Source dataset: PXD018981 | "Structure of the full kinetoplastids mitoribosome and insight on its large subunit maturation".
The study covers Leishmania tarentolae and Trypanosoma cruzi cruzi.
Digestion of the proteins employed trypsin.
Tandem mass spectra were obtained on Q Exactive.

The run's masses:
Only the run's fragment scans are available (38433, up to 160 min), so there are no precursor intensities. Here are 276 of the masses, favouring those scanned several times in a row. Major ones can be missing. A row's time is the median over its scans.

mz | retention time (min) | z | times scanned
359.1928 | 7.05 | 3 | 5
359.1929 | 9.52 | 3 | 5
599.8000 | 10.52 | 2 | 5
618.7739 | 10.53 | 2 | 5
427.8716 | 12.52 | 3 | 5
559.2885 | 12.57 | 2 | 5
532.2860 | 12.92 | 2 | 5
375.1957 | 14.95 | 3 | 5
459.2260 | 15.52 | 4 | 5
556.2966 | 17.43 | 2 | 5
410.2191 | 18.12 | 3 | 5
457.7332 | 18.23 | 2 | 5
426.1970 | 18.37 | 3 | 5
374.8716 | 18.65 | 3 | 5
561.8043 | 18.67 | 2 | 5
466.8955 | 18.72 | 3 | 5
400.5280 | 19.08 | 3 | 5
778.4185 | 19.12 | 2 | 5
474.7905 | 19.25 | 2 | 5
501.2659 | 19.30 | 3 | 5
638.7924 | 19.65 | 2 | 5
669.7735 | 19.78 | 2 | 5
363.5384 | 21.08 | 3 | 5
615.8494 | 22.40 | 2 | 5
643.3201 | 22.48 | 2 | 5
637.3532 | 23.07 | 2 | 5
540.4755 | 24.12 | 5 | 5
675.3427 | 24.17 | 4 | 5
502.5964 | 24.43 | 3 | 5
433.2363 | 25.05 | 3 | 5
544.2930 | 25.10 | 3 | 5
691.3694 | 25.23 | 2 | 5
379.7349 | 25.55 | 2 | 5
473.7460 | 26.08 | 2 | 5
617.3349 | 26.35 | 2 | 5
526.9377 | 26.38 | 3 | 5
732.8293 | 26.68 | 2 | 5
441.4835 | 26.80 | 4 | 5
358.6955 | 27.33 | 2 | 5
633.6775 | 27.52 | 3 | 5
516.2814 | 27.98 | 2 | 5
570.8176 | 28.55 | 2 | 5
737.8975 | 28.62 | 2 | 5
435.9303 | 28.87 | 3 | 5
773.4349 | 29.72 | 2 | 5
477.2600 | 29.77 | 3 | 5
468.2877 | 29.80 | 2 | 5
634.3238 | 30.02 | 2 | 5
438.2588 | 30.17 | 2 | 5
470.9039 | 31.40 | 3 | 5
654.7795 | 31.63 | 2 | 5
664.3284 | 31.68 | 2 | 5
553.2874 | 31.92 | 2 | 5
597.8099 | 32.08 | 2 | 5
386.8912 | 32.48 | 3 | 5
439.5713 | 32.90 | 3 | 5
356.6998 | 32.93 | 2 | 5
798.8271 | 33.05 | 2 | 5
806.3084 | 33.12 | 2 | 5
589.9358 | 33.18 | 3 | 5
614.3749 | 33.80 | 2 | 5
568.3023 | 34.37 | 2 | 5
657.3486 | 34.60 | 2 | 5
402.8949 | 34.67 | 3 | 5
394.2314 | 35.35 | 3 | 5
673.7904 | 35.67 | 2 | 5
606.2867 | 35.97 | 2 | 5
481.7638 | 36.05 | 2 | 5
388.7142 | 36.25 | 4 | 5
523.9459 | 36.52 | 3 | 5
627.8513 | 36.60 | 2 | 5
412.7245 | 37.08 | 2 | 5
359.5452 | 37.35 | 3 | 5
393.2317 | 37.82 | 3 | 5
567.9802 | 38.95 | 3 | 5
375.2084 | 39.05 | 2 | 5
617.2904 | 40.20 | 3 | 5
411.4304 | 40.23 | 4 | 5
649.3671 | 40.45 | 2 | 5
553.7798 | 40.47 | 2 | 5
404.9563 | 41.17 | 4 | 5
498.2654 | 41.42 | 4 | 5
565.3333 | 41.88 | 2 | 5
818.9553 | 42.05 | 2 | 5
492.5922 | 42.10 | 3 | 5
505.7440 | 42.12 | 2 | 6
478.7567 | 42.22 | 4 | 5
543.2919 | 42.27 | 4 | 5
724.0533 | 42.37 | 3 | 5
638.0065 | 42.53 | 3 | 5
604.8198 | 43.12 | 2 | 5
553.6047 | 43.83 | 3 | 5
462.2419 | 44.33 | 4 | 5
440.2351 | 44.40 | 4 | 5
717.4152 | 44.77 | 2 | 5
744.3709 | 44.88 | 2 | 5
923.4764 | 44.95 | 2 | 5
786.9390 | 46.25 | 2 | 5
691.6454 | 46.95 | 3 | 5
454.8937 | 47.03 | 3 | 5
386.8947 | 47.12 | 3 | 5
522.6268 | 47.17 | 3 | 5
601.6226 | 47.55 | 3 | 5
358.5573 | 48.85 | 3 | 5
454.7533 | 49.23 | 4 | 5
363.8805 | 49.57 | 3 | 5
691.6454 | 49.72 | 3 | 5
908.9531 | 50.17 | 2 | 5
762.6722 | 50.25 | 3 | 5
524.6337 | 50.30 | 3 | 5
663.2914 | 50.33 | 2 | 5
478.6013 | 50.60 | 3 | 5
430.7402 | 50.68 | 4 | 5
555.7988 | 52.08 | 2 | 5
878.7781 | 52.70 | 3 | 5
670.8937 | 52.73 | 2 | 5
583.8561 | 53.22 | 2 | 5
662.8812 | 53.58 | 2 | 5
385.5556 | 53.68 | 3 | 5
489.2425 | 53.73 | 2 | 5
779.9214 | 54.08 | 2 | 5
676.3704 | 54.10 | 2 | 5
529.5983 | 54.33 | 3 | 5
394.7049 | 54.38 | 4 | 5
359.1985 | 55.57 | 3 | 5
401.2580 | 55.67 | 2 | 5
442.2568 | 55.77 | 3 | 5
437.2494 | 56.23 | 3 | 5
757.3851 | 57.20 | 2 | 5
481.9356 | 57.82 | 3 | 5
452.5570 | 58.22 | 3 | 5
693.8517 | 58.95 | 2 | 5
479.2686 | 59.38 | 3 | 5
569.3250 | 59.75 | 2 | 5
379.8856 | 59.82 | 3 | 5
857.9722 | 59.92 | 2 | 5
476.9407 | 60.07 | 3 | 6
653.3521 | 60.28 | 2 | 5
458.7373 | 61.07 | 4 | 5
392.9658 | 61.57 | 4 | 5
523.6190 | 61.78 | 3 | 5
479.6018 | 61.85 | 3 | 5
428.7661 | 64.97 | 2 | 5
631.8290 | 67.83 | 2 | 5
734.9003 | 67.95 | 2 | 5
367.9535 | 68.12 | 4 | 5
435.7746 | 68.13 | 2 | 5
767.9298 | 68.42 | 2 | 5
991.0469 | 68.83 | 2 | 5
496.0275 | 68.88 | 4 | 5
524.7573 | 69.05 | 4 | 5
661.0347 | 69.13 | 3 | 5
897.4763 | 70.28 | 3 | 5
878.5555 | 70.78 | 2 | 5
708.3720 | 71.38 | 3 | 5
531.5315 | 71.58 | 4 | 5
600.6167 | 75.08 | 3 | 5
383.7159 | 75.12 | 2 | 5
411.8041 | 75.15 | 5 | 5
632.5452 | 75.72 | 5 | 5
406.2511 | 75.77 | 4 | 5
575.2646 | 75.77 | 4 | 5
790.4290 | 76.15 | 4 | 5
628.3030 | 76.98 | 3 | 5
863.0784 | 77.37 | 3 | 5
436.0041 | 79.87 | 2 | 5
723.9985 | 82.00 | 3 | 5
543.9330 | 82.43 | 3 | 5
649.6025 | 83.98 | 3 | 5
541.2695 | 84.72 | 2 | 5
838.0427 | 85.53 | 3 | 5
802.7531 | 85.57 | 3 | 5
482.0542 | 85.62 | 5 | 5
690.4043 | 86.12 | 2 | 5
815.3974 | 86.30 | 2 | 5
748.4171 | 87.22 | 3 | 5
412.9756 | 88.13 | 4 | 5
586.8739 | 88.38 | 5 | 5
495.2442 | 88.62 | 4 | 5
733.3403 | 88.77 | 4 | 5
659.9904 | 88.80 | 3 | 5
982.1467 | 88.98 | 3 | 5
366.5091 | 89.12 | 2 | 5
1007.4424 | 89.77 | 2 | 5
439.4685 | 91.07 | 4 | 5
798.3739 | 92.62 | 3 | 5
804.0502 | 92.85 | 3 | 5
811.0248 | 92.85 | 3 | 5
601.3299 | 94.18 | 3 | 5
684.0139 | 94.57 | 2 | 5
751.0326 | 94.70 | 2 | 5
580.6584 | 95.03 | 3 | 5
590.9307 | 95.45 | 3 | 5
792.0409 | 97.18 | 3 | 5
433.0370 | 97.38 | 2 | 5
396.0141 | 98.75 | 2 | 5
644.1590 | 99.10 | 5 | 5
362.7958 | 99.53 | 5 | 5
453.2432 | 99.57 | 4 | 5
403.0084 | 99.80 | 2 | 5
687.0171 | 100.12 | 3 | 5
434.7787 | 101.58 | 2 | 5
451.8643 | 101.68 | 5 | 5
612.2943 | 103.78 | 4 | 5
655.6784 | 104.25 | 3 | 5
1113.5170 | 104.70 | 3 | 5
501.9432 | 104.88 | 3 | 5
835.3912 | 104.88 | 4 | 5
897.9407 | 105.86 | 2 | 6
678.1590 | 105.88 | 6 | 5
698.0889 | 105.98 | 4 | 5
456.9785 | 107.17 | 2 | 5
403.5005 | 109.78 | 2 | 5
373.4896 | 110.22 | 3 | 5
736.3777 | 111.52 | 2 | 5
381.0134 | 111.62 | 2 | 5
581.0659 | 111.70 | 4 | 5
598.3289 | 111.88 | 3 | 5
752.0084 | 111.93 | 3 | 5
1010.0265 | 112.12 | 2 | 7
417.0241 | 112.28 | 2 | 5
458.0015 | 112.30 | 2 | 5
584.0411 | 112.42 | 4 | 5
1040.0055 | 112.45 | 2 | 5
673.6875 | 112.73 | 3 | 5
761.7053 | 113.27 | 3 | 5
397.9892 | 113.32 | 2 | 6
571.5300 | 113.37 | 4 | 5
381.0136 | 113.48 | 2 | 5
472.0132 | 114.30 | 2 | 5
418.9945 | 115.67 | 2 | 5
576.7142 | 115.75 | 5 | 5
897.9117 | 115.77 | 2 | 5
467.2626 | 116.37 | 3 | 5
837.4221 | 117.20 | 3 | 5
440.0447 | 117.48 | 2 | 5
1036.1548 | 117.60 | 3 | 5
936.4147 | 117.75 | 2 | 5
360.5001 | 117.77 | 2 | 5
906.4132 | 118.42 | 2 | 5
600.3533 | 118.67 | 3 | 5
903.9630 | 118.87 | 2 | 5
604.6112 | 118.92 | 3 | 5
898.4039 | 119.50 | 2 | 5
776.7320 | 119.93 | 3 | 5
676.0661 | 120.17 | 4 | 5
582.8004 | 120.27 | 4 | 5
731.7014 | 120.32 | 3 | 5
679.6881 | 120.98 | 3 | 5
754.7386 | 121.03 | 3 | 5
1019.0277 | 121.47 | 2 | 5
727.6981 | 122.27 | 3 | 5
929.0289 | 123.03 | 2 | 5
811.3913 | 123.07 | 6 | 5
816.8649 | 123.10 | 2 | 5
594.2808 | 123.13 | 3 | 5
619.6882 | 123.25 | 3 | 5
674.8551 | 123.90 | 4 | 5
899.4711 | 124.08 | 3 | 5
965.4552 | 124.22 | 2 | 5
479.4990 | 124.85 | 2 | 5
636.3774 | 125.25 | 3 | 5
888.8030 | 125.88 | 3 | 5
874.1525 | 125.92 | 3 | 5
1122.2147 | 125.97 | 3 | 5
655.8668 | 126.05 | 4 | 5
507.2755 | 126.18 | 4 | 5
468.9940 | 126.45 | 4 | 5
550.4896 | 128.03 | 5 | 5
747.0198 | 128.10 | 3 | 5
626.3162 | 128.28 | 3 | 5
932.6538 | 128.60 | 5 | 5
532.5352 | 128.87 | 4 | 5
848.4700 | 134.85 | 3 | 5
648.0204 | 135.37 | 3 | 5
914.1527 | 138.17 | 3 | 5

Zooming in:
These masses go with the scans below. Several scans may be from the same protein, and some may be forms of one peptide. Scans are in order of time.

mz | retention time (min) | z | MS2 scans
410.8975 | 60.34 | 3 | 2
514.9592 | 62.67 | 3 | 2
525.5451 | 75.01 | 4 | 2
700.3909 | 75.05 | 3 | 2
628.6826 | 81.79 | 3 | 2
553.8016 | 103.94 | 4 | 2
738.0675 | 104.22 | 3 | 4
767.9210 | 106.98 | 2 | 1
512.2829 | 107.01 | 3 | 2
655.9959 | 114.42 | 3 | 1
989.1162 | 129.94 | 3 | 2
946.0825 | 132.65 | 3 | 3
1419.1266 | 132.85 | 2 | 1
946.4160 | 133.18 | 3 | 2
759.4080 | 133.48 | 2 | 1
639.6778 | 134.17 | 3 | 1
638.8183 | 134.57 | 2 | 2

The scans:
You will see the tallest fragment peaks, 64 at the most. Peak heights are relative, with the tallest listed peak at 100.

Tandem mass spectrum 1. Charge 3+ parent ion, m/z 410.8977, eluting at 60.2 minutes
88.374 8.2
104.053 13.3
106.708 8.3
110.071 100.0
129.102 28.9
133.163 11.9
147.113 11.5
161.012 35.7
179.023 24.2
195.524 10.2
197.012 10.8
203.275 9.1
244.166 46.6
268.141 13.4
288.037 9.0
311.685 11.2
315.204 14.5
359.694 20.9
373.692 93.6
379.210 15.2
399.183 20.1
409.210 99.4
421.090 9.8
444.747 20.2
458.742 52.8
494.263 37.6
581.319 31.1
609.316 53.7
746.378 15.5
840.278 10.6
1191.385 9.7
Fragment assignments: 147.11 -> y(1) +K | 244.17 -> y(2) +P | 315.20 -> y(3) +A | 311.69 -> y(6)++ +HAV | 268.14 -> b(2) +(pyro)-QR | 399.18 -> b(3) +M | 609.32 -> b(5) +PI | 746.38 -> b(6) +H | 373.69 -> b(6)++ | 409.21 -> b(7)++ +A | 458.74 -> b(8)++ +V | 494.26 -> b(9)++ +A | 129.10 -> y(1)-H2O | 581.32 -> a(5) | 379.21 -> internal HAVA | 104.05 -> imm. M | 110.07 -> imm. H
Call: (pyro)-QRMPIHAVAPK (near certain, 99%)
Protein: ATP synthase subunit beta (C3747_137g85, A0A2V2WKF5, Trypanosoma cruzi)

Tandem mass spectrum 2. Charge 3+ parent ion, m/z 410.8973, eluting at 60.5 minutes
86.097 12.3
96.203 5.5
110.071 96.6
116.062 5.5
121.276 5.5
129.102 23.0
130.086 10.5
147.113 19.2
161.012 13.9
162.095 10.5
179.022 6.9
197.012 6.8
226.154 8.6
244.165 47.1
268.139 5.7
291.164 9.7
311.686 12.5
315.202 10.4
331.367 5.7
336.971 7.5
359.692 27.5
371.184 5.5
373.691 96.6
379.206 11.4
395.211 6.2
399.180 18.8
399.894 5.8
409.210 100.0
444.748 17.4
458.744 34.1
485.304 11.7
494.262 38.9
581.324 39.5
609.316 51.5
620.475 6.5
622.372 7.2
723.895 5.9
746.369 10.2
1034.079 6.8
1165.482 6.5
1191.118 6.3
Same precursor as scan 1 and at about the same time. Shared peaks include scan 1's b(6)++, b(7)++, b(8)++, b(9)++, y(1), y(2), y(3) and y(6)++.
Fragment assignments: 147.11 -> y(1) +K | 244.17 -> y(2) +P | 315.20 -> y(3) +A | 485.30 -> y(5) +AV | 622.37 -> y(6) +H | 311.69 -> y(6)++ | 268.14 -> b(2) +(pyro)-QR | 399.18 -> b(3) +M | 609.32 -> b(5) +PI | 746.37 -> b(6) +H | 373.69 -> b(6)++ | 409.21 -> b(7)++ +A | 458.74 -> b(8)++ +V | 494.26 -> b(9)++ +A | 129.10 -> y(1)-H2O | 130.09 -> y(1)-NH3 | 226.15 -> y(2)-H2O | 371.18 -> a(3) | 581.32 -> a(5) | 379.21 -> internal HAVA | 86.10 -> imm. L/I | 110.07 -> imm. H
Call: (pyro)-QRMPIHAVAPK (near certain, 99%)
Protein: ATP synthase subunit beta (C3747_137g85, A0A2V2WKF5, Trypanosoma cruzi)

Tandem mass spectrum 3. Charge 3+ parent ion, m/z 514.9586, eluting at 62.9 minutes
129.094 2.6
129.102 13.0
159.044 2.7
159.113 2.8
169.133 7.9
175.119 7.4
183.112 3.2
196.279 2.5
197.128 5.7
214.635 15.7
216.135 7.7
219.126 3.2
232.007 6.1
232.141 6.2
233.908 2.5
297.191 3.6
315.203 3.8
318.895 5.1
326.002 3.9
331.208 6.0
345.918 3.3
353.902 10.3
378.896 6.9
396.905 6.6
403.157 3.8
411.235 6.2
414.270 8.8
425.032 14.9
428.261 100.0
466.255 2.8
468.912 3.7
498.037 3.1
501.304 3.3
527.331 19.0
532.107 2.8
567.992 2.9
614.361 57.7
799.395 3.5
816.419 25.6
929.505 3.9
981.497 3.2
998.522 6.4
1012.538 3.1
Fragment assignments: 175.12 -> y(1) +R | 232.14 -> y(2) +G | 331.21 -> y(3) +V | 428.26 -> y(4) +P | 214.64 -> y(4)++ | 527.33 -> y(5) +V | 614.36 -> y(6) +S | 216.14 -> b(2) +SK | 315.20 -> b(3) +V | 414.27 -> b(4) +V | 501.30 -> b(5) +S | 816.42 -> b(9) | 929.51 -> b(10) +I | 411.24 -> y(4)-NH3 | 297.19 -> b(3)-H2O | 799.40 -> b(9)-NH3 | 998.52 -> b(11)-H2O | 169.13 -> internal VP-CO | 197.13 -> internal VP
Call: SKVVSSGGNISVPVGR (near certain, 99%)
Protein: ATP synthase subunit beta (C3747_137g85, A0A2V2WKF5, Trypanosoma cruzi)

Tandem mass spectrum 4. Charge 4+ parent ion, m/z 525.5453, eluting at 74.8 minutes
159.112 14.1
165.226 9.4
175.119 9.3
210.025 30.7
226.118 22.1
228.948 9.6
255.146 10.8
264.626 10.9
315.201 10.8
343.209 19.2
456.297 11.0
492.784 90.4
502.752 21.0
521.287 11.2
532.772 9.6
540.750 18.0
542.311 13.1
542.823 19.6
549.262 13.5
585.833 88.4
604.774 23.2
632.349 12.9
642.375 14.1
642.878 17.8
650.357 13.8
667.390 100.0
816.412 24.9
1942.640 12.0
Relative to scan 3, this peptide measures about 556.30 Da heavier. Shared peaks include that scan's b(3), b(9) and y(1). Moved by the same mass, divided by the ion's charge: scan 3's y(4)++ to 492.78 (y(9)++ here).
Fragment assignments: 175.12 -> y(1) +R | 492.78 -> y(9)++ | 542.31 -> y(10)++ +V | 585.83 -> y(11)++ +S | 642.38 -> y(12)++ +I | 315.20 -> b(3) +SKV | 816.41 -> b(9) | 521.29 -> parent-NH3++++ | 642.88 -> y(12)++ isotope
Call: SKVVSSGGNISVPVGRETLGR (very likely, 90%)
Protein: ATP synthase subunit beta (C3747_137g85, A0A2V2WKF5, Trypanosoma cruzi)

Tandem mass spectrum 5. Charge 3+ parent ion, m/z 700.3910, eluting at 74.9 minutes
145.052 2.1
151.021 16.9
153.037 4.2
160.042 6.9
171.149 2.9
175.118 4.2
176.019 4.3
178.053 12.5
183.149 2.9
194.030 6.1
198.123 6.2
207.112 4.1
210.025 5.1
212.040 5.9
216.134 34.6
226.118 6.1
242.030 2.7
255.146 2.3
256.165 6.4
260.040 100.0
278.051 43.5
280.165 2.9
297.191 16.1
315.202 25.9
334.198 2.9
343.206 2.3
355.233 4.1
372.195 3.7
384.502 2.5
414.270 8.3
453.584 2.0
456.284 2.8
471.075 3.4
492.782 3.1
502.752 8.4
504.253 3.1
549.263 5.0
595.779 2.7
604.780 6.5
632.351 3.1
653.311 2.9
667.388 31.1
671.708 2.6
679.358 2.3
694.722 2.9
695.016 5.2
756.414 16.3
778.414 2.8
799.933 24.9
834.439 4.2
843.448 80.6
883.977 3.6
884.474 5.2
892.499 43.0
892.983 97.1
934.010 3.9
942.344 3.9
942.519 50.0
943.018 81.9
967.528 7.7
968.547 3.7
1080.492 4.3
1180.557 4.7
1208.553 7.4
Same neutral mass as scan 4, in a different charge state and at about the same time. Recurring here: scan 4's b(3), y(1) and y(9)++.
Fragment assignments: 175.12 -> y(1) +R | 492.78 -> y(9)++ | 756.41 -> y(15)++ | 799.93 -> y(16)++ +S | 843.45 -> y(17)++ +S | 892.98 -> y(18)++ +V | 942.52 -> y(19)++ +V | 216.13 -> b(2) +SK | 315.20 -> b(3) +V | 414.27 -> b(4) +V | 967.53 -> y(9)-NH3 | 834.44 -> y(17)-H2O++ | 883.98 -> y(18)-H2O++ | 884.47 -> y(18)-NH3++ | 934.01 -> y(19)-NH3++ | 198.12 -> b(2)-H2O | 297.19 -> b(3)-H2O | 943.02 -> y(19)++ isotope
Call: SKVVSSGGNISVPVGRETLGR (very likely, 90%)
Protein: ATP synthase subunit beta (C3747_137g85, A0A2V2WKF5, Trypanosoma cruzi)
Looks chimeric with: RSPYKEMGMQPQPNLAPR (3+), giving 343.21 -> y(3) | 504.25 -> b(4) | 632.35 -> b(5) | 667.39 -> y(6) | 892.50 -> y(8) | 1080.49 -> b(9) | 1208.55 -> b(10)

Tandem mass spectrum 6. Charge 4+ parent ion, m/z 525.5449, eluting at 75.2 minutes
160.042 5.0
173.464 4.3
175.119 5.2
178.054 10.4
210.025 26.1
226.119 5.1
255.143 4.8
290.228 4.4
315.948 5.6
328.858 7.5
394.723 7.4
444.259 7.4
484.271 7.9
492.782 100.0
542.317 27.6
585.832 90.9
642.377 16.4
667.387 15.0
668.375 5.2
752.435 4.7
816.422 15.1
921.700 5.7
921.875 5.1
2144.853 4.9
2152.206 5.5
Same precursor as scan 4 and at about the same time. The peaks in common include that scan's b(9), y(1), y(9)++, y(10)++, y(11)++ and y(12)++.
Fragment assignments: 175.12 -> y(1) +R | 394.72 -> y(7)++ | 444.26 -> y(8)++ +V | 492.78 -> y(9)++ +P | 328.86 -> y(9)+++ | 542.32 -> y(10)++ +V | 585.83 -> y(11)++ +S | 642.38 -> y(12)++ +I | 816.42 -> b(9)
Call: SKVVSSGGNISVPVGRETLGR (very likely, 90%)
Protein: ATP synthase subunit beta (C3747_137g85, A0A2V2WKF5, Trypanosoma cruzi)

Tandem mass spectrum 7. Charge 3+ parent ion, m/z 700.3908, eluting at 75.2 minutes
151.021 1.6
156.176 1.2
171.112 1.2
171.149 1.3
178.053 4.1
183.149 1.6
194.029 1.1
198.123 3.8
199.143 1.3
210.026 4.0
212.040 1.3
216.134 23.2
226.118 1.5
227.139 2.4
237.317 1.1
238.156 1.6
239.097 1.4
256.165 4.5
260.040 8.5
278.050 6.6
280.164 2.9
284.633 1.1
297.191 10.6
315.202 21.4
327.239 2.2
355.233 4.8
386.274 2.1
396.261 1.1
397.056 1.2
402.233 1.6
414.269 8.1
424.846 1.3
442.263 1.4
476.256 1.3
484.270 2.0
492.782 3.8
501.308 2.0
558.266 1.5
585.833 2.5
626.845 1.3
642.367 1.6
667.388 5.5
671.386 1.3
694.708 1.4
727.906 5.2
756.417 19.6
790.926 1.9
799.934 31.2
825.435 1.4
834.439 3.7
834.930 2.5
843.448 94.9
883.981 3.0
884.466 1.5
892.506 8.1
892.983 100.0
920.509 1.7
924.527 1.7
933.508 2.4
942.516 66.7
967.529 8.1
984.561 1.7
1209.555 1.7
Same neutral mass as scan 6, at another charge and at about the same time. Recurring here: that scan's y(9)++, y(11)++ and y(12)++.
Fragment assignments: 984.56 -> y(9) | 492.78 -> y(9)++ | 585.83 -> y(11)++ +SV | 642.37 -> y(12)++ +I | 727.91 -> y(14)++ +GN | 756.42 -> y(15)++ +G | 799.93 -> y(16)++ +S | 843.45 -> y(17)++ +S | 892.98 -> y(18)++ +V | 942.52 -> y(19)++ +V | 216.13 -> b(2) +SK | 315.20 -> b(3) +V | 414.27 -> b(4) +V | 967.53 -> y(9)-NH3 | 790.93 -> y(16)-H2O++ | 834.44 -> y(17)-H2O++ | 834.93 -> y(17)-NH3++ | 883.98 -> y(18)-H2O++ | 884.47 -> y(18)-NH3++ | 933.51 -> y(19)-H2O++ | 198.12 -> b(2)-H2O | 297.19 -> b(3)-H2O | 396.26 -> b(4)-H2O | 386.27 -> a(4) | 694.71 -> parent-NH3+++ | 171.11 -> internal LG | 171.15 -> internal VV-CO | 199.14 -> internal VV | 327.24 -> internal KVV
Call: SKVVSSGGNISVPVGRETLGR (very likely, 90%)
Protein: ATP synthase subunit beta (C3747_137g85, A0A2V2WKF5, Trypanosoma cruzi)

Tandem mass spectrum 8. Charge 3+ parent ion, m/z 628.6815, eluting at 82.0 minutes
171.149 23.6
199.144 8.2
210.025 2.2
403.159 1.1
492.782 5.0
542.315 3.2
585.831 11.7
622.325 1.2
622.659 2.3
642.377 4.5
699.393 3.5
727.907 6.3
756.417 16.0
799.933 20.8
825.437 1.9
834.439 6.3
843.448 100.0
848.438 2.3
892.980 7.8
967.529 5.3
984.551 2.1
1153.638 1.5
Against scan 6, the neutral mass is about 215.13 Da lighter. Shared peaks include that scan's y(9)++, y(10)++, y(11)++ and y(12)++.
Fragment assignments: 984.55 -> y(9) | 492.78 -> y(9)++ | 542.32 -> y(10)++ +V | 585.83 -> y(11)++ +S | 642.38 -> y(12)++ +I | 699.39 -> y(13)++ +N | 727.91 -> y(14)++ +G | 756.42 -> y(15)++ +G | 799.93 -> y(16)++ +S | 843.45 -> y(17)++ +S | 892.98 -> y(18)++ +V | 199.14 -> b(2) +VV | 967.53 -> y(9)-NH3 | 834.44 -> y(17)-H2O++ | 171.15 -> a(2)
Call: VVSSGGNISVPVGRETLGR (near certain, 99%)
Protein: ATP synthase subunit beta (C3747_137g85, A0A2V2WKF5, Trypanosoma cruzi)

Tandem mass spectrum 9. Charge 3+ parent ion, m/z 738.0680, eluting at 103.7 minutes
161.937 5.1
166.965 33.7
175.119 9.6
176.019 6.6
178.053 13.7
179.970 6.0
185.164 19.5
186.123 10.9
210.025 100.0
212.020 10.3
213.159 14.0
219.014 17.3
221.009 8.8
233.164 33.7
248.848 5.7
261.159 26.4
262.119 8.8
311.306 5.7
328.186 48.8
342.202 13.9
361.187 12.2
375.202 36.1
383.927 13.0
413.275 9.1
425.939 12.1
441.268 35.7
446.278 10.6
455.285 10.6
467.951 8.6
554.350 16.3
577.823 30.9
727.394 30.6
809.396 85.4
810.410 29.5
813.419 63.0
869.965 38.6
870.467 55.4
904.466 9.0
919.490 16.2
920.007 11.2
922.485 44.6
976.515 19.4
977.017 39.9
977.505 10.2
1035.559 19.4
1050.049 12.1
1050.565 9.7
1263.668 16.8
Fragment assignments: 175.12 -> y(1) +R | 870.47 -> y(8) | 577.82 -> y(10)++ +QR | 727.39 -> y(13)++ +AID | 813.42 -> y(15)++ +GD | 869.97 -> y(16)++ +L | 919.49 -> y(17)++ +V | 976.52 -> y(18)++ +N | 1050.05 -> y(19)++ +F | 261.16 -> b(2) +IF | 375.20 -> b(3) +N | 233.16 -> a(2) | 361.19 -> internal FNV | 977.02 -> y(18)++ isotope
Call: IFNVLGDAIDQRGPVGEKQR (very likely, 90%)
Protein: ATP synthase subunit beta (C3747_137g85, A0A2V2WKF5, Trypanosoma cruzi)

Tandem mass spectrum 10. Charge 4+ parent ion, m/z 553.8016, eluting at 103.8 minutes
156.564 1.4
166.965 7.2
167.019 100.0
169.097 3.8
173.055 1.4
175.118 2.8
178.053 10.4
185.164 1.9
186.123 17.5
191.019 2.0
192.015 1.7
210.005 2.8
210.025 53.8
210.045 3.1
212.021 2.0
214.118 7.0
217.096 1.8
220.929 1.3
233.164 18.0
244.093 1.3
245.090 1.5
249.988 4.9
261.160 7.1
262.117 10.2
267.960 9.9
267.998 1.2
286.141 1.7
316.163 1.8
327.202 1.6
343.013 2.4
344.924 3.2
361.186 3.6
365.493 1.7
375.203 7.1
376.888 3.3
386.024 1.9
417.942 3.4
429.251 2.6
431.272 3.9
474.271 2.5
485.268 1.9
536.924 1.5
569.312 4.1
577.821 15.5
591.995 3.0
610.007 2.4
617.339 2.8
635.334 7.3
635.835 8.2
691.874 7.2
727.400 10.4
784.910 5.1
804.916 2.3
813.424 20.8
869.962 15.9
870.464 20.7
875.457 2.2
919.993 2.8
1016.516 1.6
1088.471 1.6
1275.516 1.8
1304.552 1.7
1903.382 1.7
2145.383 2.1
Same neutral mass as scan 9, in a different charge state and at about the same time. The peaks in common include scan 9's b(2), b(3), y(1), y(8), y(10)++, y(13)++, y(15)++ and y(16)++.
Fragment assignments: 175.12 -> y(1) +R | 431.27 -> y(3) +KQ | 617.34 -> y(5) +GE | 870.46 -> y(8) +GPV | 577.82 -> y(10)++ +QR | 635.33 -> y(11)++ +D | 691.87 -> y(12)++ +I | 727.40 -> y(13)++ +A | 485.27 -> y(13)+++ | 784.91 -> y(14)++ +D | 813.42 -> y(15)++ +G | 869.96 -> y(16)++ +L | 261.16 -> b(2) +IF | 375.20 -> b(3) +N | 474.27 -> b(4) +V | 569.31 -> y(10)-NH3++ | 804.92 -> y(15)-NH3++ | 233.16 -> a(2) | 244.09 -> internal GDA | 286.14 -> internal LGD | 327.20 -> internal NVL | 361.19 -> internal FNV | 635.84 -> y(11)++ isotope
Call: IFNVLGDAIDQRGPVGEKQR (near certain, 99%)
Protein: ATP synthase subunit beta (C3747_137g85, A0A2V2WKF5, Trypanosoma cruzi)

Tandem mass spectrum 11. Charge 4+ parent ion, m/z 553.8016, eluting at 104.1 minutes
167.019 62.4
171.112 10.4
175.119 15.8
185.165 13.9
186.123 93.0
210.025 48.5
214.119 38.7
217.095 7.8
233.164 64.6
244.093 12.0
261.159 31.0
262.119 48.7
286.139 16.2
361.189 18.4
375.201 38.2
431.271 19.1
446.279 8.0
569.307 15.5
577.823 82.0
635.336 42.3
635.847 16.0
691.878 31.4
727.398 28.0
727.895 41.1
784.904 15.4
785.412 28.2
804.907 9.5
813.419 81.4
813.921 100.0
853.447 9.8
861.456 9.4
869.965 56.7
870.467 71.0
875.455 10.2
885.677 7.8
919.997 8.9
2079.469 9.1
Same precursor as scan 10 and at about the same time. The peaks in common include scan 10's y(8), y(10)++, y(11)++, y(12)++, y(13)++, y(14)++, y(15)++ and y(16)++.
Fragment assignments: 175.12 -> y(1) +R | 431.27 -> y(3) +KQ | 870.47 -> y(8) | 577.82 -> y(10)++ +QR | 635.34 -> y(11)++ +D | 691.88 -> y(12)++ +I | 727.40 -> y(13)++ +A | 784.90 -> y(14)++ +D | 813.42 -> y(15)++ +G | 869.97 -> y(16)++ +L | 261.16 -> b(2) +IF | 375.20 -> b(3) +N | 853.45 -> y(8)-NH3 | 569.31 -> y(10)-NH3++ | 804.91 -> y(15)-NH3++ | 861.46 -> y(16)-NH3++ | 233.16 -> a(2) | 171.11 -> internal LG | 186.12 -> internal NV-CO | 214.12 -> internal NV | 244.09 -> internal DQ | 262.12 -> internal FN | 286.14 -> internal LGD | 361.19 -> internal FNV | 727.90 -> y(13)++ isotope | 785.41 -> y(14)++ isotope | 813.92 -> y(15)++ isotope
Call: IFNVLGDAIDQRGPVGEKQR (near certain, 99%)
Protein: ATP synthase subunit beta (C3747_137g85, A0A2V2WKF5, Trypanosoma cruzi)

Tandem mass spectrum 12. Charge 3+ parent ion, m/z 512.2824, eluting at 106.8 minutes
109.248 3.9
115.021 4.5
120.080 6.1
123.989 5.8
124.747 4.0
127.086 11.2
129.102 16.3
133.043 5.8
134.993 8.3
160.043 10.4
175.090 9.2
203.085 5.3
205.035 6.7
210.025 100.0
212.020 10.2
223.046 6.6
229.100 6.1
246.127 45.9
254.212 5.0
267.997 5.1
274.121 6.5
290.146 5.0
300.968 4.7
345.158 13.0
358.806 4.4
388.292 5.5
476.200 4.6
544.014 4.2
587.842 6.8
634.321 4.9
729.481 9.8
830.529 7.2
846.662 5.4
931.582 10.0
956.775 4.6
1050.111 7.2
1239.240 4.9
Fragment assignments: 388.29 -> y(3) +KLK | 729.48 -> y(6) +DLL | 830.53 -> y(7) +T | 931.58 -> y(8) +T | 274.12 -> b(2) +C(cam)I | 345.16 -> b(3) +A | 476.20 -> b(4) +M | 129.10 -> y(1)-H2O | 133.04 -> a(1) | 246.13 -> a(2)
Call: C(cam)IAMQTTDLLKLK (near certain, 99%)
Protein: ATP synthase subunit beta (C3747_137g85, A0A2V2WKF5, Trypanosoma cruzi)

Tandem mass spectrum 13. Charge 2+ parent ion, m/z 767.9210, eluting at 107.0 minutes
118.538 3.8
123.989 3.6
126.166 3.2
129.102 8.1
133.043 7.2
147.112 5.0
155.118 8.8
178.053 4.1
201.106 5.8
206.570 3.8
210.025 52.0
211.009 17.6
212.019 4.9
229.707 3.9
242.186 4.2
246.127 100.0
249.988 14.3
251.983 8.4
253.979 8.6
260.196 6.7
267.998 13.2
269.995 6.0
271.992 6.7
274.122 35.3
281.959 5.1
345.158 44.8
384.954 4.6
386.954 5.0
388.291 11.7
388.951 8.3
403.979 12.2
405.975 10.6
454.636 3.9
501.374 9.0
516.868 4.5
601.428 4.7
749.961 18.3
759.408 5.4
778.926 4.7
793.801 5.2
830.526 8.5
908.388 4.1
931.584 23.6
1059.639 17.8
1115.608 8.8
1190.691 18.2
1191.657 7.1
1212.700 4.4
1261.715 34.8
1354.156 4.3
The same neutral mass as scan 12, in a different charge state and at about the same time. Recurring here: scan 12's b(2), b(3), y(3), y(7) and y(8).
Fragment assignments: 147.11 -> y(1) +K | 260.20 -> y(2) +L | 388.29 -> y(3) +K | 501.37 -> y(4) +L | 830.53 -> y(7) +TDL | 931.58 -> y(8) +T | 1059.64 -> y(9) +Q | 1261.72 -> y(11) +AM | 274.12 -> b(2) +C(cam)I | 345.16 -> b(3) +A | 129.10 -> y(1)-H2O | 242.19 -> y(2)-H2O | 133.04 -> a(1) | 246.13 -> a(2) | 759.41 -> parent-NH3++
Call: C(cam)IAMQTTDLLKLK (near certain, 99%)
Protein: ATP synthase subunit beta (C3747_137g85, A0A2V2WKF5, Trypanosoma cruzi)

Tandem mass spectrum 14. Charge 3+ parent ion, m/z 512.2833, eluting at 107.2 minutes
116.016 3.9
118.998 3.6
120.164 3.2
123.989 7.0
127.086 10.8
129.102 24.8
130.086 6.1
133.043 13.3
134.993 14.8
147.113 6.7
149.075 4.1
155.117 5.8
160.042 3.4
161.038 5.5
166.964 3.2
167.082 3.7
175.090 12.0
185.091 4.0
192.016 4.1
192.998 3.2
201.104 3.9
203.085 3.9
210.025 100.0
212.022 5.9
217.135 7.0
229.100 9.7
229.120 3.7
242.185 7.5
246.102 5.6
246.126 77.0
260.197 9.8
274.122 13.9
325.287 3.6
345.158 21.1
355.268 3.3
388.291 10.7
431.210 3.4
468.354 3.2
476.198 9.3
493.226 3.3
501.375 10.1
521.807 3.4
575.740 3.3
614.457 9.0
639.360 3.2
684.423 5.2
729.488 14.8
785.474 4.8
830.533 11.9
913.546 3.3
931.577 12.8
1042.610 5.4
Same neutral mass as scan 13, at another charge and at about the same time. Recurring here: that scan's b(2), b(3), y(1), y(2), y(3), y(4), y(7) and y(8).
Fragment assignments: 147.11 -> y(1) +K | 260.20 -> y(2) +L | 388.29 -> y(3) +K | 501.38 -> y(4) +L | 614.46 -> y(5) +L | 729.49 -> y(6) +D | 830.53 -> y(7) +T | 931.58 -> y(8) +T | 274.12 -> b(2) +C(cam)I | 345.16 -> b(3) +A | 476.20 -> b(4) +M | 129.10 -> y(1)-H2O | 130.09 -> y(1)-NH3 | 242.19 -> y(2)-H2O | 1042.61 -> y(9)-NH3 | 521.81 -> y(9)-NH3++ | 133.04 -> a(1) | 246.13 -> a(2) | 175.09 -> internal AM-CO | 203.09 -> internal AM | 229.12 -> internal DL | 355.27 -> internal LLK | 431.21 -> internal TTDL | 468.35 -> internal LLKL
Call: C(cam)IAMQTTDLLKLK (near certain, 99%)
Protein: ATP synthase subunit beta (C3747_137g85, A0A2V2WKF5, Trypanosoma cruzi)

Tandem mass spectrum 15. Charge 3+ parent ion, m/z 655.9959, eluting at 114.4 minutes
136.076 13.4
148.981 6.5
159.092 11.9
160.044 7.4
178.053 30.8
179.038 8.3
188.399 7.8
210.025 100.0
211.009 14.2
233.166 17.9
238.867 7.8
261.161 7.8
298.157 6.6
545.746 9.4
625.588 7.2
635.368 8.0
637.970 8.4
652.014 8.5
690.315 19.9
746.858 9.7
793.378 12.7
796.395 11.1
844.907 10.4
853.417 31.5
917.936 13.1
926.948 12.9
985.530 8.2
Fragment assignments: 690.32 -> y(13)++ | 746.86 -> y(14)++ +L | 796.40 -> y(15)++ +V | 853.42 -> y(16)++ +N | 926.95 -> y(17)++ +F | 261.16 -> b(2) +IF | 844.91 -> y(16)-NH3++ | 917.94 -> y(17)-H2O++ | 233.17 -> a(2)
Call: IFNVLGDAIDQRGPVGEK, carrying a calcium ion in place of two protons (+37.947 Da) at an undetermined site (toss-up, 40%); another sequence or form (toss-up, 60%)
Protein: ATP synthase subunit beta (C3747_137g85, A0A2V2WKF5, Trypanosoma cruzi), if the peptide is right

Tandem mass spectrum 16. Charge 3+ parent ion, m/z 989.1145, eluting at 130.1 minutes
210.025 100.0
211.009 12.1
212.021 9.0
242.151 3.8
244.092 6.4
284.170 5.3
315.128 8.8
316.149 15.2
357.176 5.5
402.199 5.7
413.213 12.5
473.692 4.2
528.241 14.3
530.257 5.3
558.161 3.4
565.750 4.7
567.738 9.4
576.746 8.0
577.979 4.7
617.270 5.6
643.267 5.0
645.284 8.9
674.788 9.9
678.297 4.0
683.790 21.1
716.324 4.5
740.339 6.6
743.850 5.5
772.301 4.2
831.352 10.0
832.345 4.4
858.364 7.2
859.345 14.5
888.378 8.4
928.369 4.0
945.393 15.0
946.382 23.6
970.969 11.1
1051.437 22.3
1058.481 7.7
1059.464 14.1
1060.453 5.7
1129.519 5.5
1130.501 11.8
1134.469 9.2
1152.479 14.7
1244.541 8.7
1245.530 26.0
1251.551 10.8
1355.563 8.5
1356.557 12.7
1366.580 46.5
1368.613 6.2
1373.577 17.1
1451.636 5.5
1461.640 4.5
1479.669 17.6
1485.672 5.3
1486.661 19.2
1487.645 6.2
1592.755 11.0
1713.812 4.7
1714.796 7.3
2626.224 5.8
Fragment assignments: 284.17 -> y(2) +KH | 413.21 -> y(3) +E | 528.24 -> y(4) +N(deam) | 643.27 -> y(5) +D | 772.30 -> y(6) +E | 859.35 -> y(7) +S | 946.38 -> y(8) +S | 473.69 -> y(8)++ | 1059.46 -> y(9) +L | 1130.50 -> y(10) +A | 565.75 -> y(10)++ | 1245.53 -> y(11) +D | 1373.58 -> y(12) +Q | 1486.66 -> y(13) +L | 743.85 -> y(13)++ | 1714.80 -> y(15) +DI | 402.20 -> b(4) | 530.26 -> b(6) +GA | 645.28 -> b(7) +D | 716.32 -> b(8) +A | 831.35 -> b(9) +D | 888.38 -> b(10) +G | 1051.44 -> b(11) +Y | 1152.48 -> b(12) +T | 576.75 -> b(12)++ | 1251.55 -> b(13) +V | 1366.58 -> b(14) +D | 683.79 -> b(14)++ | 1479.67 -> b(15) +I | 740.34 -> b(15)++ | 1592.76 -> b(16) +L | 928.37 -> y(8)-H2O | 1355.56 -> y(12)-H2O | 1356.56 -> y(12)-NH3 | 678.30 -> y(12)-H2O++ | 1134.47 -> b(12)-H2O | 567.74 -> b(12)-H2O++ | 617.27 -> b(13)-H2O++ | 674.79 -> b(14)-H2O++ | 1461.64 -> b(15)-H2O | 242.15 -> internal LQ | 244.09 -> internal QD | 315.13 -> internal QDA | 316.15 -> internal TVD | 357.18 -> internal LQD
Call: KASDGADADGYTVDILQDALSSEDN(deam)EKH (near certain, 99%)
Protein: Uncharacterized protein (Tc00.1047053511445.130, Q4DIY1, Trypanosoma cruzi)

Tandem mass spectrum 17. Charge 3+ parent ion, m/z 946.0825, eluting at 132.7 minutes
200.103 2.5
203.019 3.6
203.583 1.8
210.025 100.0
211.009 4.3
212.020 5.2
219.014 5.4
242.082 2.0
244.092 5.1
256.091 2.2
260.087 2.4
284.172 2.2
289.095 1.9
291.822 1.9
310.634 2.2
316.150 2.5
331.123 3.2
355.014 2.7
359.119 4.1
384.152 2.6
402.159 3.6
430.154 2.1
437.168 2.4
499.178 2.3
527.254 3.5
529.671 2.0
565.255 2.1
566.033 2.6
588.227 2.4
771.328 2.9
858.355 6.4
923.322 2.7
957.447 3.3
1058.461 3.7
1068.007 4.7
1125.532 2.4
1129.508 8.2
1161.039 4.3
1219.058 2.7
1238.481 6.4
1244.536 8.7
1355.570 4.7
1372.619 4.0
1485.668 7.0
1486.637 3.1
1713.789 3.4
Fragment assignments: 284.17 -> y(2) +KH | 527.25 -> y(4) +NE | 771.33 -> y(6) +ED | 858.36 -> y(7) +S | 1058.46 -> y(9) +LS | 1129.51 -> y(10) +A | 565.26 -> y(10)++ | 1244.54 -> y(11) +D | 1372.62 -> y(12) +Q | 1485.67 -> y(13) +L | 1713.79 -> y(15) +DI | 957.45 -> y(17)++ +TV | 331.12 -> b(4) | 402.16 -> b(5) +A | 588.23 -> b(7) +DA | 923.32 -> b(10) +DGY | 1238.48 -> b(13) +TVD | 1355.57 -> y(12)-NH3 | 256.09 -> b(3)-H2O | 384.15 -> b(5)-H2O | 499.18 -> b(6)-H2O | 244.09 -> internal DGA | 260.09 -> internal SDG | 316.15 -> internal TVD | 359.12 -> internal EDN | 437.17 -> internal DGYT
Call: ASDGADADGYTVDILQDALSSEDNEKH (near certain, 99%)
Protein: Uncharacterized protein (Tc00.1047053511445.130, Q4DIY1, Trypanosoma cruzi)

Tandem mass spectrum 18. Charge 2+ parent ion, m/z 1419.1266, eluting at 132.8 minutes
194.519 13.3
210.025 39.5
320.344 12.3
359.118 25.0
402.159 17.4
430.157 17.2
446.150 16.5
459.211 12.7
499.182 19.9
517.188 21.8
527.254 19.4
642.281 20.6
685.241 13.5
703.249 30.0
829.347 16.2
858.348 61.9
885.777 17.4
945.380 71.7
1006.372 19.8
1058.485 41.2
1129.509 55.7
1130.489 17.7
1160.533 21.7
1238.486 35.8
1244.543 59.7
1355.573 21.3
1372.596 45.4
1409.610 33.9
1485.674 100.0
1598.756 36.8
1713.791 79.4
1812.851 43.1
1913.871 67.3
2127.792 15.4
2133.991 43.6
Fragment assignments: 527.25 -> y(4) | 642.28 -> y(5) +D | 858.35 -> y(7) +SE | 945.38 -> y(8) +S | 1058.49 -> y(9) +L | 1129.51 -> y(10) +A | 1244.54 -> y(11) +D | 1372.60 -> y(12) +Q | 1485.67 -> y(13) +L | 1598.76 -> y(14) +I | 1713.79 -> y(15) +D | 1812.85 -> y(16) +V | 1913.87 -> y(17) +T | 2133.99 -> y(19) +GY | 1160.53 -> y(21)++ +AD | 402.16 -> b(5) | 517.19 -> b(6) +D | 703.25 -> b(8) +AD | 1238.49 -> b(13) | 1355.57 -> y(12)-NH3 | 499.18 -> b(6)-H2O | 685.24 -> b(8)-H2O | 1006.37 -> b(11)-H2O | 1409.61 -> parent-H2O++ | 359.12 -> internal EDN | 446.15 -> internal SEDN
Call: ASDGADADGYTVDILQDALSSEDNEKH via the M+1 peak (near certain, 99%)
Protein: Uncharacterized protein (Tc00.1047053511445.130, Q4DIY1, Trypanosoma cruzi)

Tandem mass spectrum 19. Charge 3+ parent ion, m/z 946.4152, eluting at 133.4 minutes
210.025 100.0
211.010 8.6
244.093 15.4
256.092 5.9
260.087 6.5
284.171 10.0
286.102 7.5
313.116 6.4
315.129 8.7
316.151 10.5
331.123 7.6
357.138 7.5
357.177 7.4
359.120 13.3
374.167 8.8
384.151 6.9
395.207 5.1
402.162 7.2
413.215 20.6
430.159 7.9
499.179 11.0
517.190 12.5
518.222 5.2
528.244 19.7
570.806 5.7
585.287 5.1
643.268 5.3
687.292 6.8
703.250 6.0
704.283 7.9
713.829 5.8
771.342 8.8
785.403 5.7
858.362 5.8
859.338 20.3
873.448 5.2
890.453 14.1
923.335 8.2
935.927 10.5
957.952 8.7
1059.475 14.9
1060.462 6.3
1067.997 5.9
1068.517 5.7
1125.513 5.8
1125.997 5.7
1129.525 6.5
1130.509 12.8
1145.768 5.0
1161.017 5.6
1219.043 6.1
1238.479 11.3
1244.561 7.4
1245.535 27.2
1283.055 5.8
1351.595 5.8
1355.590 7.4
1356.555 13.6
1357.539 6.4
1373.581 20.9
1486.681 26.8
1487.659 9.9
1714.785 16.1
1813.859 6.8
Against scan 17, this peptide measures about 1.00 Da heavier. Recurring here: that scan's b(4), b(5), b(10), b(13) and y(2). Moved by the same mass: that scan's y(4) to 528.24, y(7) to 859.34, y(9) to 1059.48, y(10) to 1130.51, y(11) to 1245.54.
Fragment assignments: 284.17 -> y(2) +KH | 413.22 -> y(3) +E | 528.24 -> y(4) +N(deam) | 643.27 -> y(5) +D | 859.34 -> y(7) +SE | 1059.48 -> y(9) +LS | 1130.51 -> y(10) +A | 1245.54 -> y(11) +D | 1373.58 -> y(12) +Q | 687.29 -> y(12)++ | 1486.68 -> y(13) +L | 1714.79 -> y(15) +DI | 1813.86 -> y(16) +V | 957.95 -> y(17)++ +T | 1068.00 -> y(19)++ +GY | 1125.51 -> y(20)++ +D | 1161.02 -> y(21)++ +A | 331.12 -> b(4) | 402.16 -> b(5) +A | 517.19 -> b(6) +D | 703.25 -> b(8) +AD | 923.34 -> b(10) +GY | 1238.48 -> b(13) +TVD | 395.21 -> y(3)-H2O | 1355.59 -> y(12)-H2O | 1356.56 -> y(12)-NH3 | 256.09 -> b(3)-H2O | 313.12 -> b(4)-H2O | 384.15 -> b(5)-H2O | 499.18 -> b(6)-H2O | 374.17 -> a(5) | 244.09 -> internal QD | 260.09 -> internal SDG | 315.13 -> internal QDA | 316.15 -> internal TVD | 357.18 -> internal LQD | 359.12 -> internal DGAD
Call: ASDGADADGYTVDILQDALSSEDN(deam)EKH (near certain, 99%)
Protein: Uncharacterized protein (Tc00.1047053511445.130, Q4DIY1, Trypanosoma cruzi)

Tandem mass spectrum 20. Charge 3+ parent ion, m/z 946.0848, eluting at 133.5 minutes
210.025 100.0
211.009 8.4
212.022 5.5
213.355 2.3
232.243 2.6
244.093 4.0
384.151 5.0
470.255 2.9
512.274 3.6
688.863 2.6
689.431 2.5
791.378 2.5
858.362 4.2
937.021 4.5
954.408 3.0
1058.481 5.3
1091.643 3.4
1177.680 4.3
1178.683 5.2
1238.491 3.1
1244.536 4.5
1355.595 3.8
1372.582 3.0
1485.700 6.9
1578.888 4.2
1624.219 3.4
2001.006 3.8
The same precursor as scan 17. Recurring here: scan 17's b(13), y(7), y(9), y(11) and y(13).
Fragment assignments: 858.36 -> y(7) | 1058.48 -> y(9) +LS | 1244.54 -> y(11) +DA | 1372.58 -> y(12) +Q | 1485.70 -> y(13) +L | 1238.49 -> b(13) | 1355.60 -> y(12)-NH3 | 791.38 -> y(14)-NH3++ | 384.15 -> b(5)-H2O
Call: ASDGADADGYTVDILQDALSSEDNEKH (toss-up, 60%); another sequence or form (toss-up, 40%)
Protein: Uncharacterized protein (Tc00.1047053511445.130, Q4DIY1, Trypanosoma cruzi), if the peptide is right

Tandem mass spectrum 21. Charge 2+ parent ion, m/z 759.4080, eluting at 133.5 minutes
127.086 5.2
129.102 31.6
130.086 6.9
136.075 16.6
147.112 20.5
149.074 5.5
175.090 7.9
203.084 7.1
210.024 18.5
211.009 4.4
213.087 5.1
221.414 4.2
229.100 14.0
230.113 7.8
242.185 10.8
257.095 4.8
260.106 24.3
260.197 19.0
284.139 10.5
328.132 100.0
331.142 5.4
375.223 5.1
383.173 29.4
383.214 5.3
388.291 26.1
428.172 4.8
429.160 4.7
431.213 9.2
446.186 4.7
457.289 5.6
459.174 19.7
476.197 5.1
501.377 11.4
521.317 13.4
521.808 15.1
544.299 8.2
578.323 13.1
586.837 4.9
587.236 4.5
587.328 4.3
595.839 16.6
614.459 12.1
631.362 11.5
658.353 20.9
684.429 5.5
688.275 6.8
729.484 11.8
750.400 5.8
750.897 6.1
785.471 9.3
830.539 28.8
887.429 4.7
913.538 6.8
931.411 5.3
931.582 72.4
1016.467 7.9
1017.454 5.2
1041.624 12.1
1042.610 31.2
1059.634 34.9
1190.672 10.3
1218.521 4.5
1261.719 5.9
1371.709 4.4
Against scan 12, this peptide measures about 17.02 Da lighter. Shared peaks include that scan's y(3), y(6), y(7) and y(8). Shifted by that mass: that scan's b(2) to 257.10, b(3) to 328.13, b(4) to 459.17.
Fragment assignments: 147.11 -> y(1) +K | 260.20 -> y(2) +L | 388.29 -> y(3) +K | 501.38 -> y(4) +L | 614.46 -> y(5) +L | 729.48 -> y(6) +D | 830.54 -> y(7) +T | 931.58 -> y(8) +T | 1059.63 -> y(9) +Q | 1190.67 -> y(10) +M | 595.84 -> y(10)++ | 1261.72 -> y(11) +A | 631.36 -> y(11)++ | 257.10 -> b(2) +C(pyrocam)I | 328.13 -> b(3) +A | 459.17 -> b(4) +M | 587.24 -> b(5) +Q | 688.28 -> b(6) +T | 1017.45 -> b(9) +TDL | 1371.71 -> b(12) +LKL | 129.10 -> y(1)-H2O | 130.09 -> y(1)-NH3 | 242.19 -> y(2)-H2O | 457.29 -> y(8)-H2O++ | 1041.62 -> y(9)-H2O | 1042.61 -> y(9)-NH3 | 521.32 -> y(9)-H2O++ | 521.81 -> y(9)-NH3++ | 586.84 -> y(10)-H2O++ | 587.33 -> y(10)-NH3++ | 229.10 -> a(2) | 750.40 -> parent-H2O++ | 750.90 -> parent-NH3++ | 175.09 -> internal AM-CO | 203.08 -> internal AM | 230.11 -> internal QT | 260.11 -> internal MQ | 331.14 -> internal AMQ | 431.21 -> internal TTDL | 446.19 -> internal QTTD
Call: C(pyrocam)IAMQTTDLLKLK (likely, 75%); another sequence or form (long shot, 25%)
Protein: ATP synthase subunit beta (C3747_137g85, A0A2V2WKF5, Trypanosoma cruzi), if the peptide is right

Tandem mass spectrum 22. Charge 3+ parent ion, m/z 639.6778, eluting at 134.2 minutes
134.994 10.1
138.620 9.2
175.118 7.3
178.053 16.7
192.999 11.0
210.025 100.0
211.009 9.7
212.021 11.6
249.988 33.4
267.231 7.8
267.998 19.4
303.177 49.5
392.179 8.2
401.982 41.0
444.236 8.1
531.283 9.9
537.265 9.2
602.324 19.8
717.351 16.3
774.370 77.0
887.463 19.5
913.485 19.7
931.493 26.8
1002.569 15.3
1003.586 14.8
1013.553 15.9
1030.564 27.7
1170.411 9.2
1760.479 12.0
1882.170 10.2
Fragment assignments: 175.12 -> y(1) +R | 303.18 -> y(2) +Q | 531.28 -> y(4) +ID | 602.32 -> y(5) +A | 717.35 -> y(6) +D | 774.37 -> y(7) +G | 887.46 -> y(8) +L | 444.24 -> y(8)++ | 931.49 -> b(8) | 1030.56 -> b(9) +V | 913.49 -> b(8)-H2O | 1013.55 -> b(9)-NH3 | 1002.57 -> a(9)
Call: ETLGRIFNVLGDAIDQR (near certain, 99%)
Protein: ATP synthase subunit beta (C3747_137g85, A0A2V2WKF5, Trypanosoma cruzi)

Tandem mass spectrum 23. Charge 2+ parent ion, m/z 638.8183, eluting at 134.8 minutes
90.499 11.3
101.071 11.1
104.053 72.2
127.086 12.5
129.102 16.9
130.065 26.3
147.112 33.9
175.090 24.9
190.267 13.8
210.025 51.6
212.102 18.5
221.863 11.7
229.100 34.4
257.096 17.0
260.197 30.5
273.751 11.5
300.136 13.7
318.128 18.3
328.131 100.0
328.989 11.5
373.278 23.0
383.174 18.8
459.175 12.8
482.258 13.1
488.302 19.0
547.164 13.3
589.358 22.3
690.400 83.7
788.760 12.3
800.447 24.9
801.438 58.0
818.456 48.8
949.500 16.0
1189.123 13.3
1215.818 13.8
Fragment assignments: 147.11 -> y(1) +K | 260.20 -> y(2) +L | 373.28 -> y(3) +L | 488.30 -> y(4) +D | 589.36 -> y(5) +T | 690.40 -> y(6) +T | 818.46 -> y(7) +Q | 949.50 -> y(8) +M | 257.10 -> b(2) +C(pyrocam)I | 328.13 -> b(3) +A | 459.18 -> b(4) +M | 129.10 -> y(1)-H2O | 800.45 -> y(7)-H2O | 801.44 -> y(7)-NH3 | 229.10 -> a(2) | 300.14 -> a(3) | 318.13 -> internal TTD | 101.07 -> imm. Q | 104.05 -> imm. M
Call: C(pyrocam)IAMQTTDLLK (likely, 75%); another sequence or form (long shot, 25%)
Protein: ATP synthase subunit beta (C3747_137g85, A0A2V2WKF5, Trypanosoma cruzi), if the peptide is right

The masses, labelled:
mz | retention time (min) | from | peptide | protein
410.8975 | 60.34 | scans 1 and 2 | (pyro)-QRMPIHAVAPK | ATP synthase subunit beta (A0A2V2WKF5)
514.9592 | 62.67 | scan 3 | SKVVSSGGNISVPVGR | ATP synthase subunit beta (A0A2V2WKF5)
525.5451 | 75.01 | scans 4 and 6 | SKVVSSGGNISVPVGRETLGR | ATP synthase subunit beta (A0A2V2WKF5)
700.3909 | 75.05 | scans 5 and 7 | SKVVSSGGNISVPVGRETLGR | ATP synthase subunit beta (A0A2V2WKF5)
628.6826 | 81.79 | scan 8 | VVSSGGNISVPVGRETLGR | ATP synthase subunit beta (A0A2V2WKF5)
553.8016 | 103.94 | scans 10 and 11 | IFNVLGDAIDQRGPVGEKQR | ATP synthase subunit beta (A0A2V2WKF5)
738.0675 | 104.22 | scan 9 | IFNVLGDAIDQRGPVGEKQR | ATP synthase subunit beta (A0A2V2WKF5)
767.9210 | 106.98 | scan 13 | C(cam)IAMQTTDLLKLK | ATP synthase subunit beta (A0A2V2WKF5)
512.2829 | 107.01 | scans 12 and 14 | C(cam)IAMQTTDLLKLK | ATP synthase subunit beta (A0A2V2WKF5)
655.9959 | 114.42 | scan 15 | IFNVLGDAIDQRGPVGEK plus a calcium ion in place of two protons (+37.947 Da), site not determined (only a guess) | ATP synthase subunit beta (A0A2V2WKF5), if the peptide is right
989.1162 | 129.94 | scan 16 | KASDGADADGYTVDILQDALSSEDN(deam)EKH | Uncharacterized protein (Q4DIY1)
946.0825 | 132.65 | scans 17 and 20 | ASDGADADGYTVDILQDALSSEDNEKH | Uncharacterized protein (Q4DIY1)
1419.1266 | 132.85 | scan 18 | ASDGADADGYTVDILQDALSSEDNEKH via the M+1 peak | Uncharacterized protein (Q4DIY1)
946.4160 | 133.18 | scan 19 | ASDGADADGYTVDILQDALSSEDN(deam)EKH | Uncharacterized protein (Q4DIY1)
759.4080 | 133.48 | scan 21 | C(pyrocam)IAMQTTDLLKLK (uncertain) | ATP synthase subunit beta (A0A2V2WKF5), if the peptide is right
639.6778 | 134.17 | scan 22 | ETLGRIFNVLGDAIDQR | ATP synthase subunit beta (A0A2V2WKF5)
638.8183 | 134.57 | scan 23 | C(pyrocam)IAMQTTDLLK (uncertain) | ATP synthase subunit beta (A0A2V2WKF5), if the peptide is right

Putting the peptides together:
- Scans 1, 2, 3, 4, 5, 6, 7, 8, 9, 10, 11, 12, 13, 14 and 22: 7 peptides of ATP synthase subunit beta (C3747_137g85, A0A2V2WKF5, Trypanosoma cruzi). These scans cover residues 84-146 of its 518 residues. Scans 15, 21 and 23 may belong here too.
- Scans 16, 17, 18 and 19: 2 peptides of Uncharacterized protein (Tc00.1047053511445.130, Q4DIY1, Trypanosoma cruzi). These scans cover residues 847-874 of its 874 residues. Scan 20 may belong here too.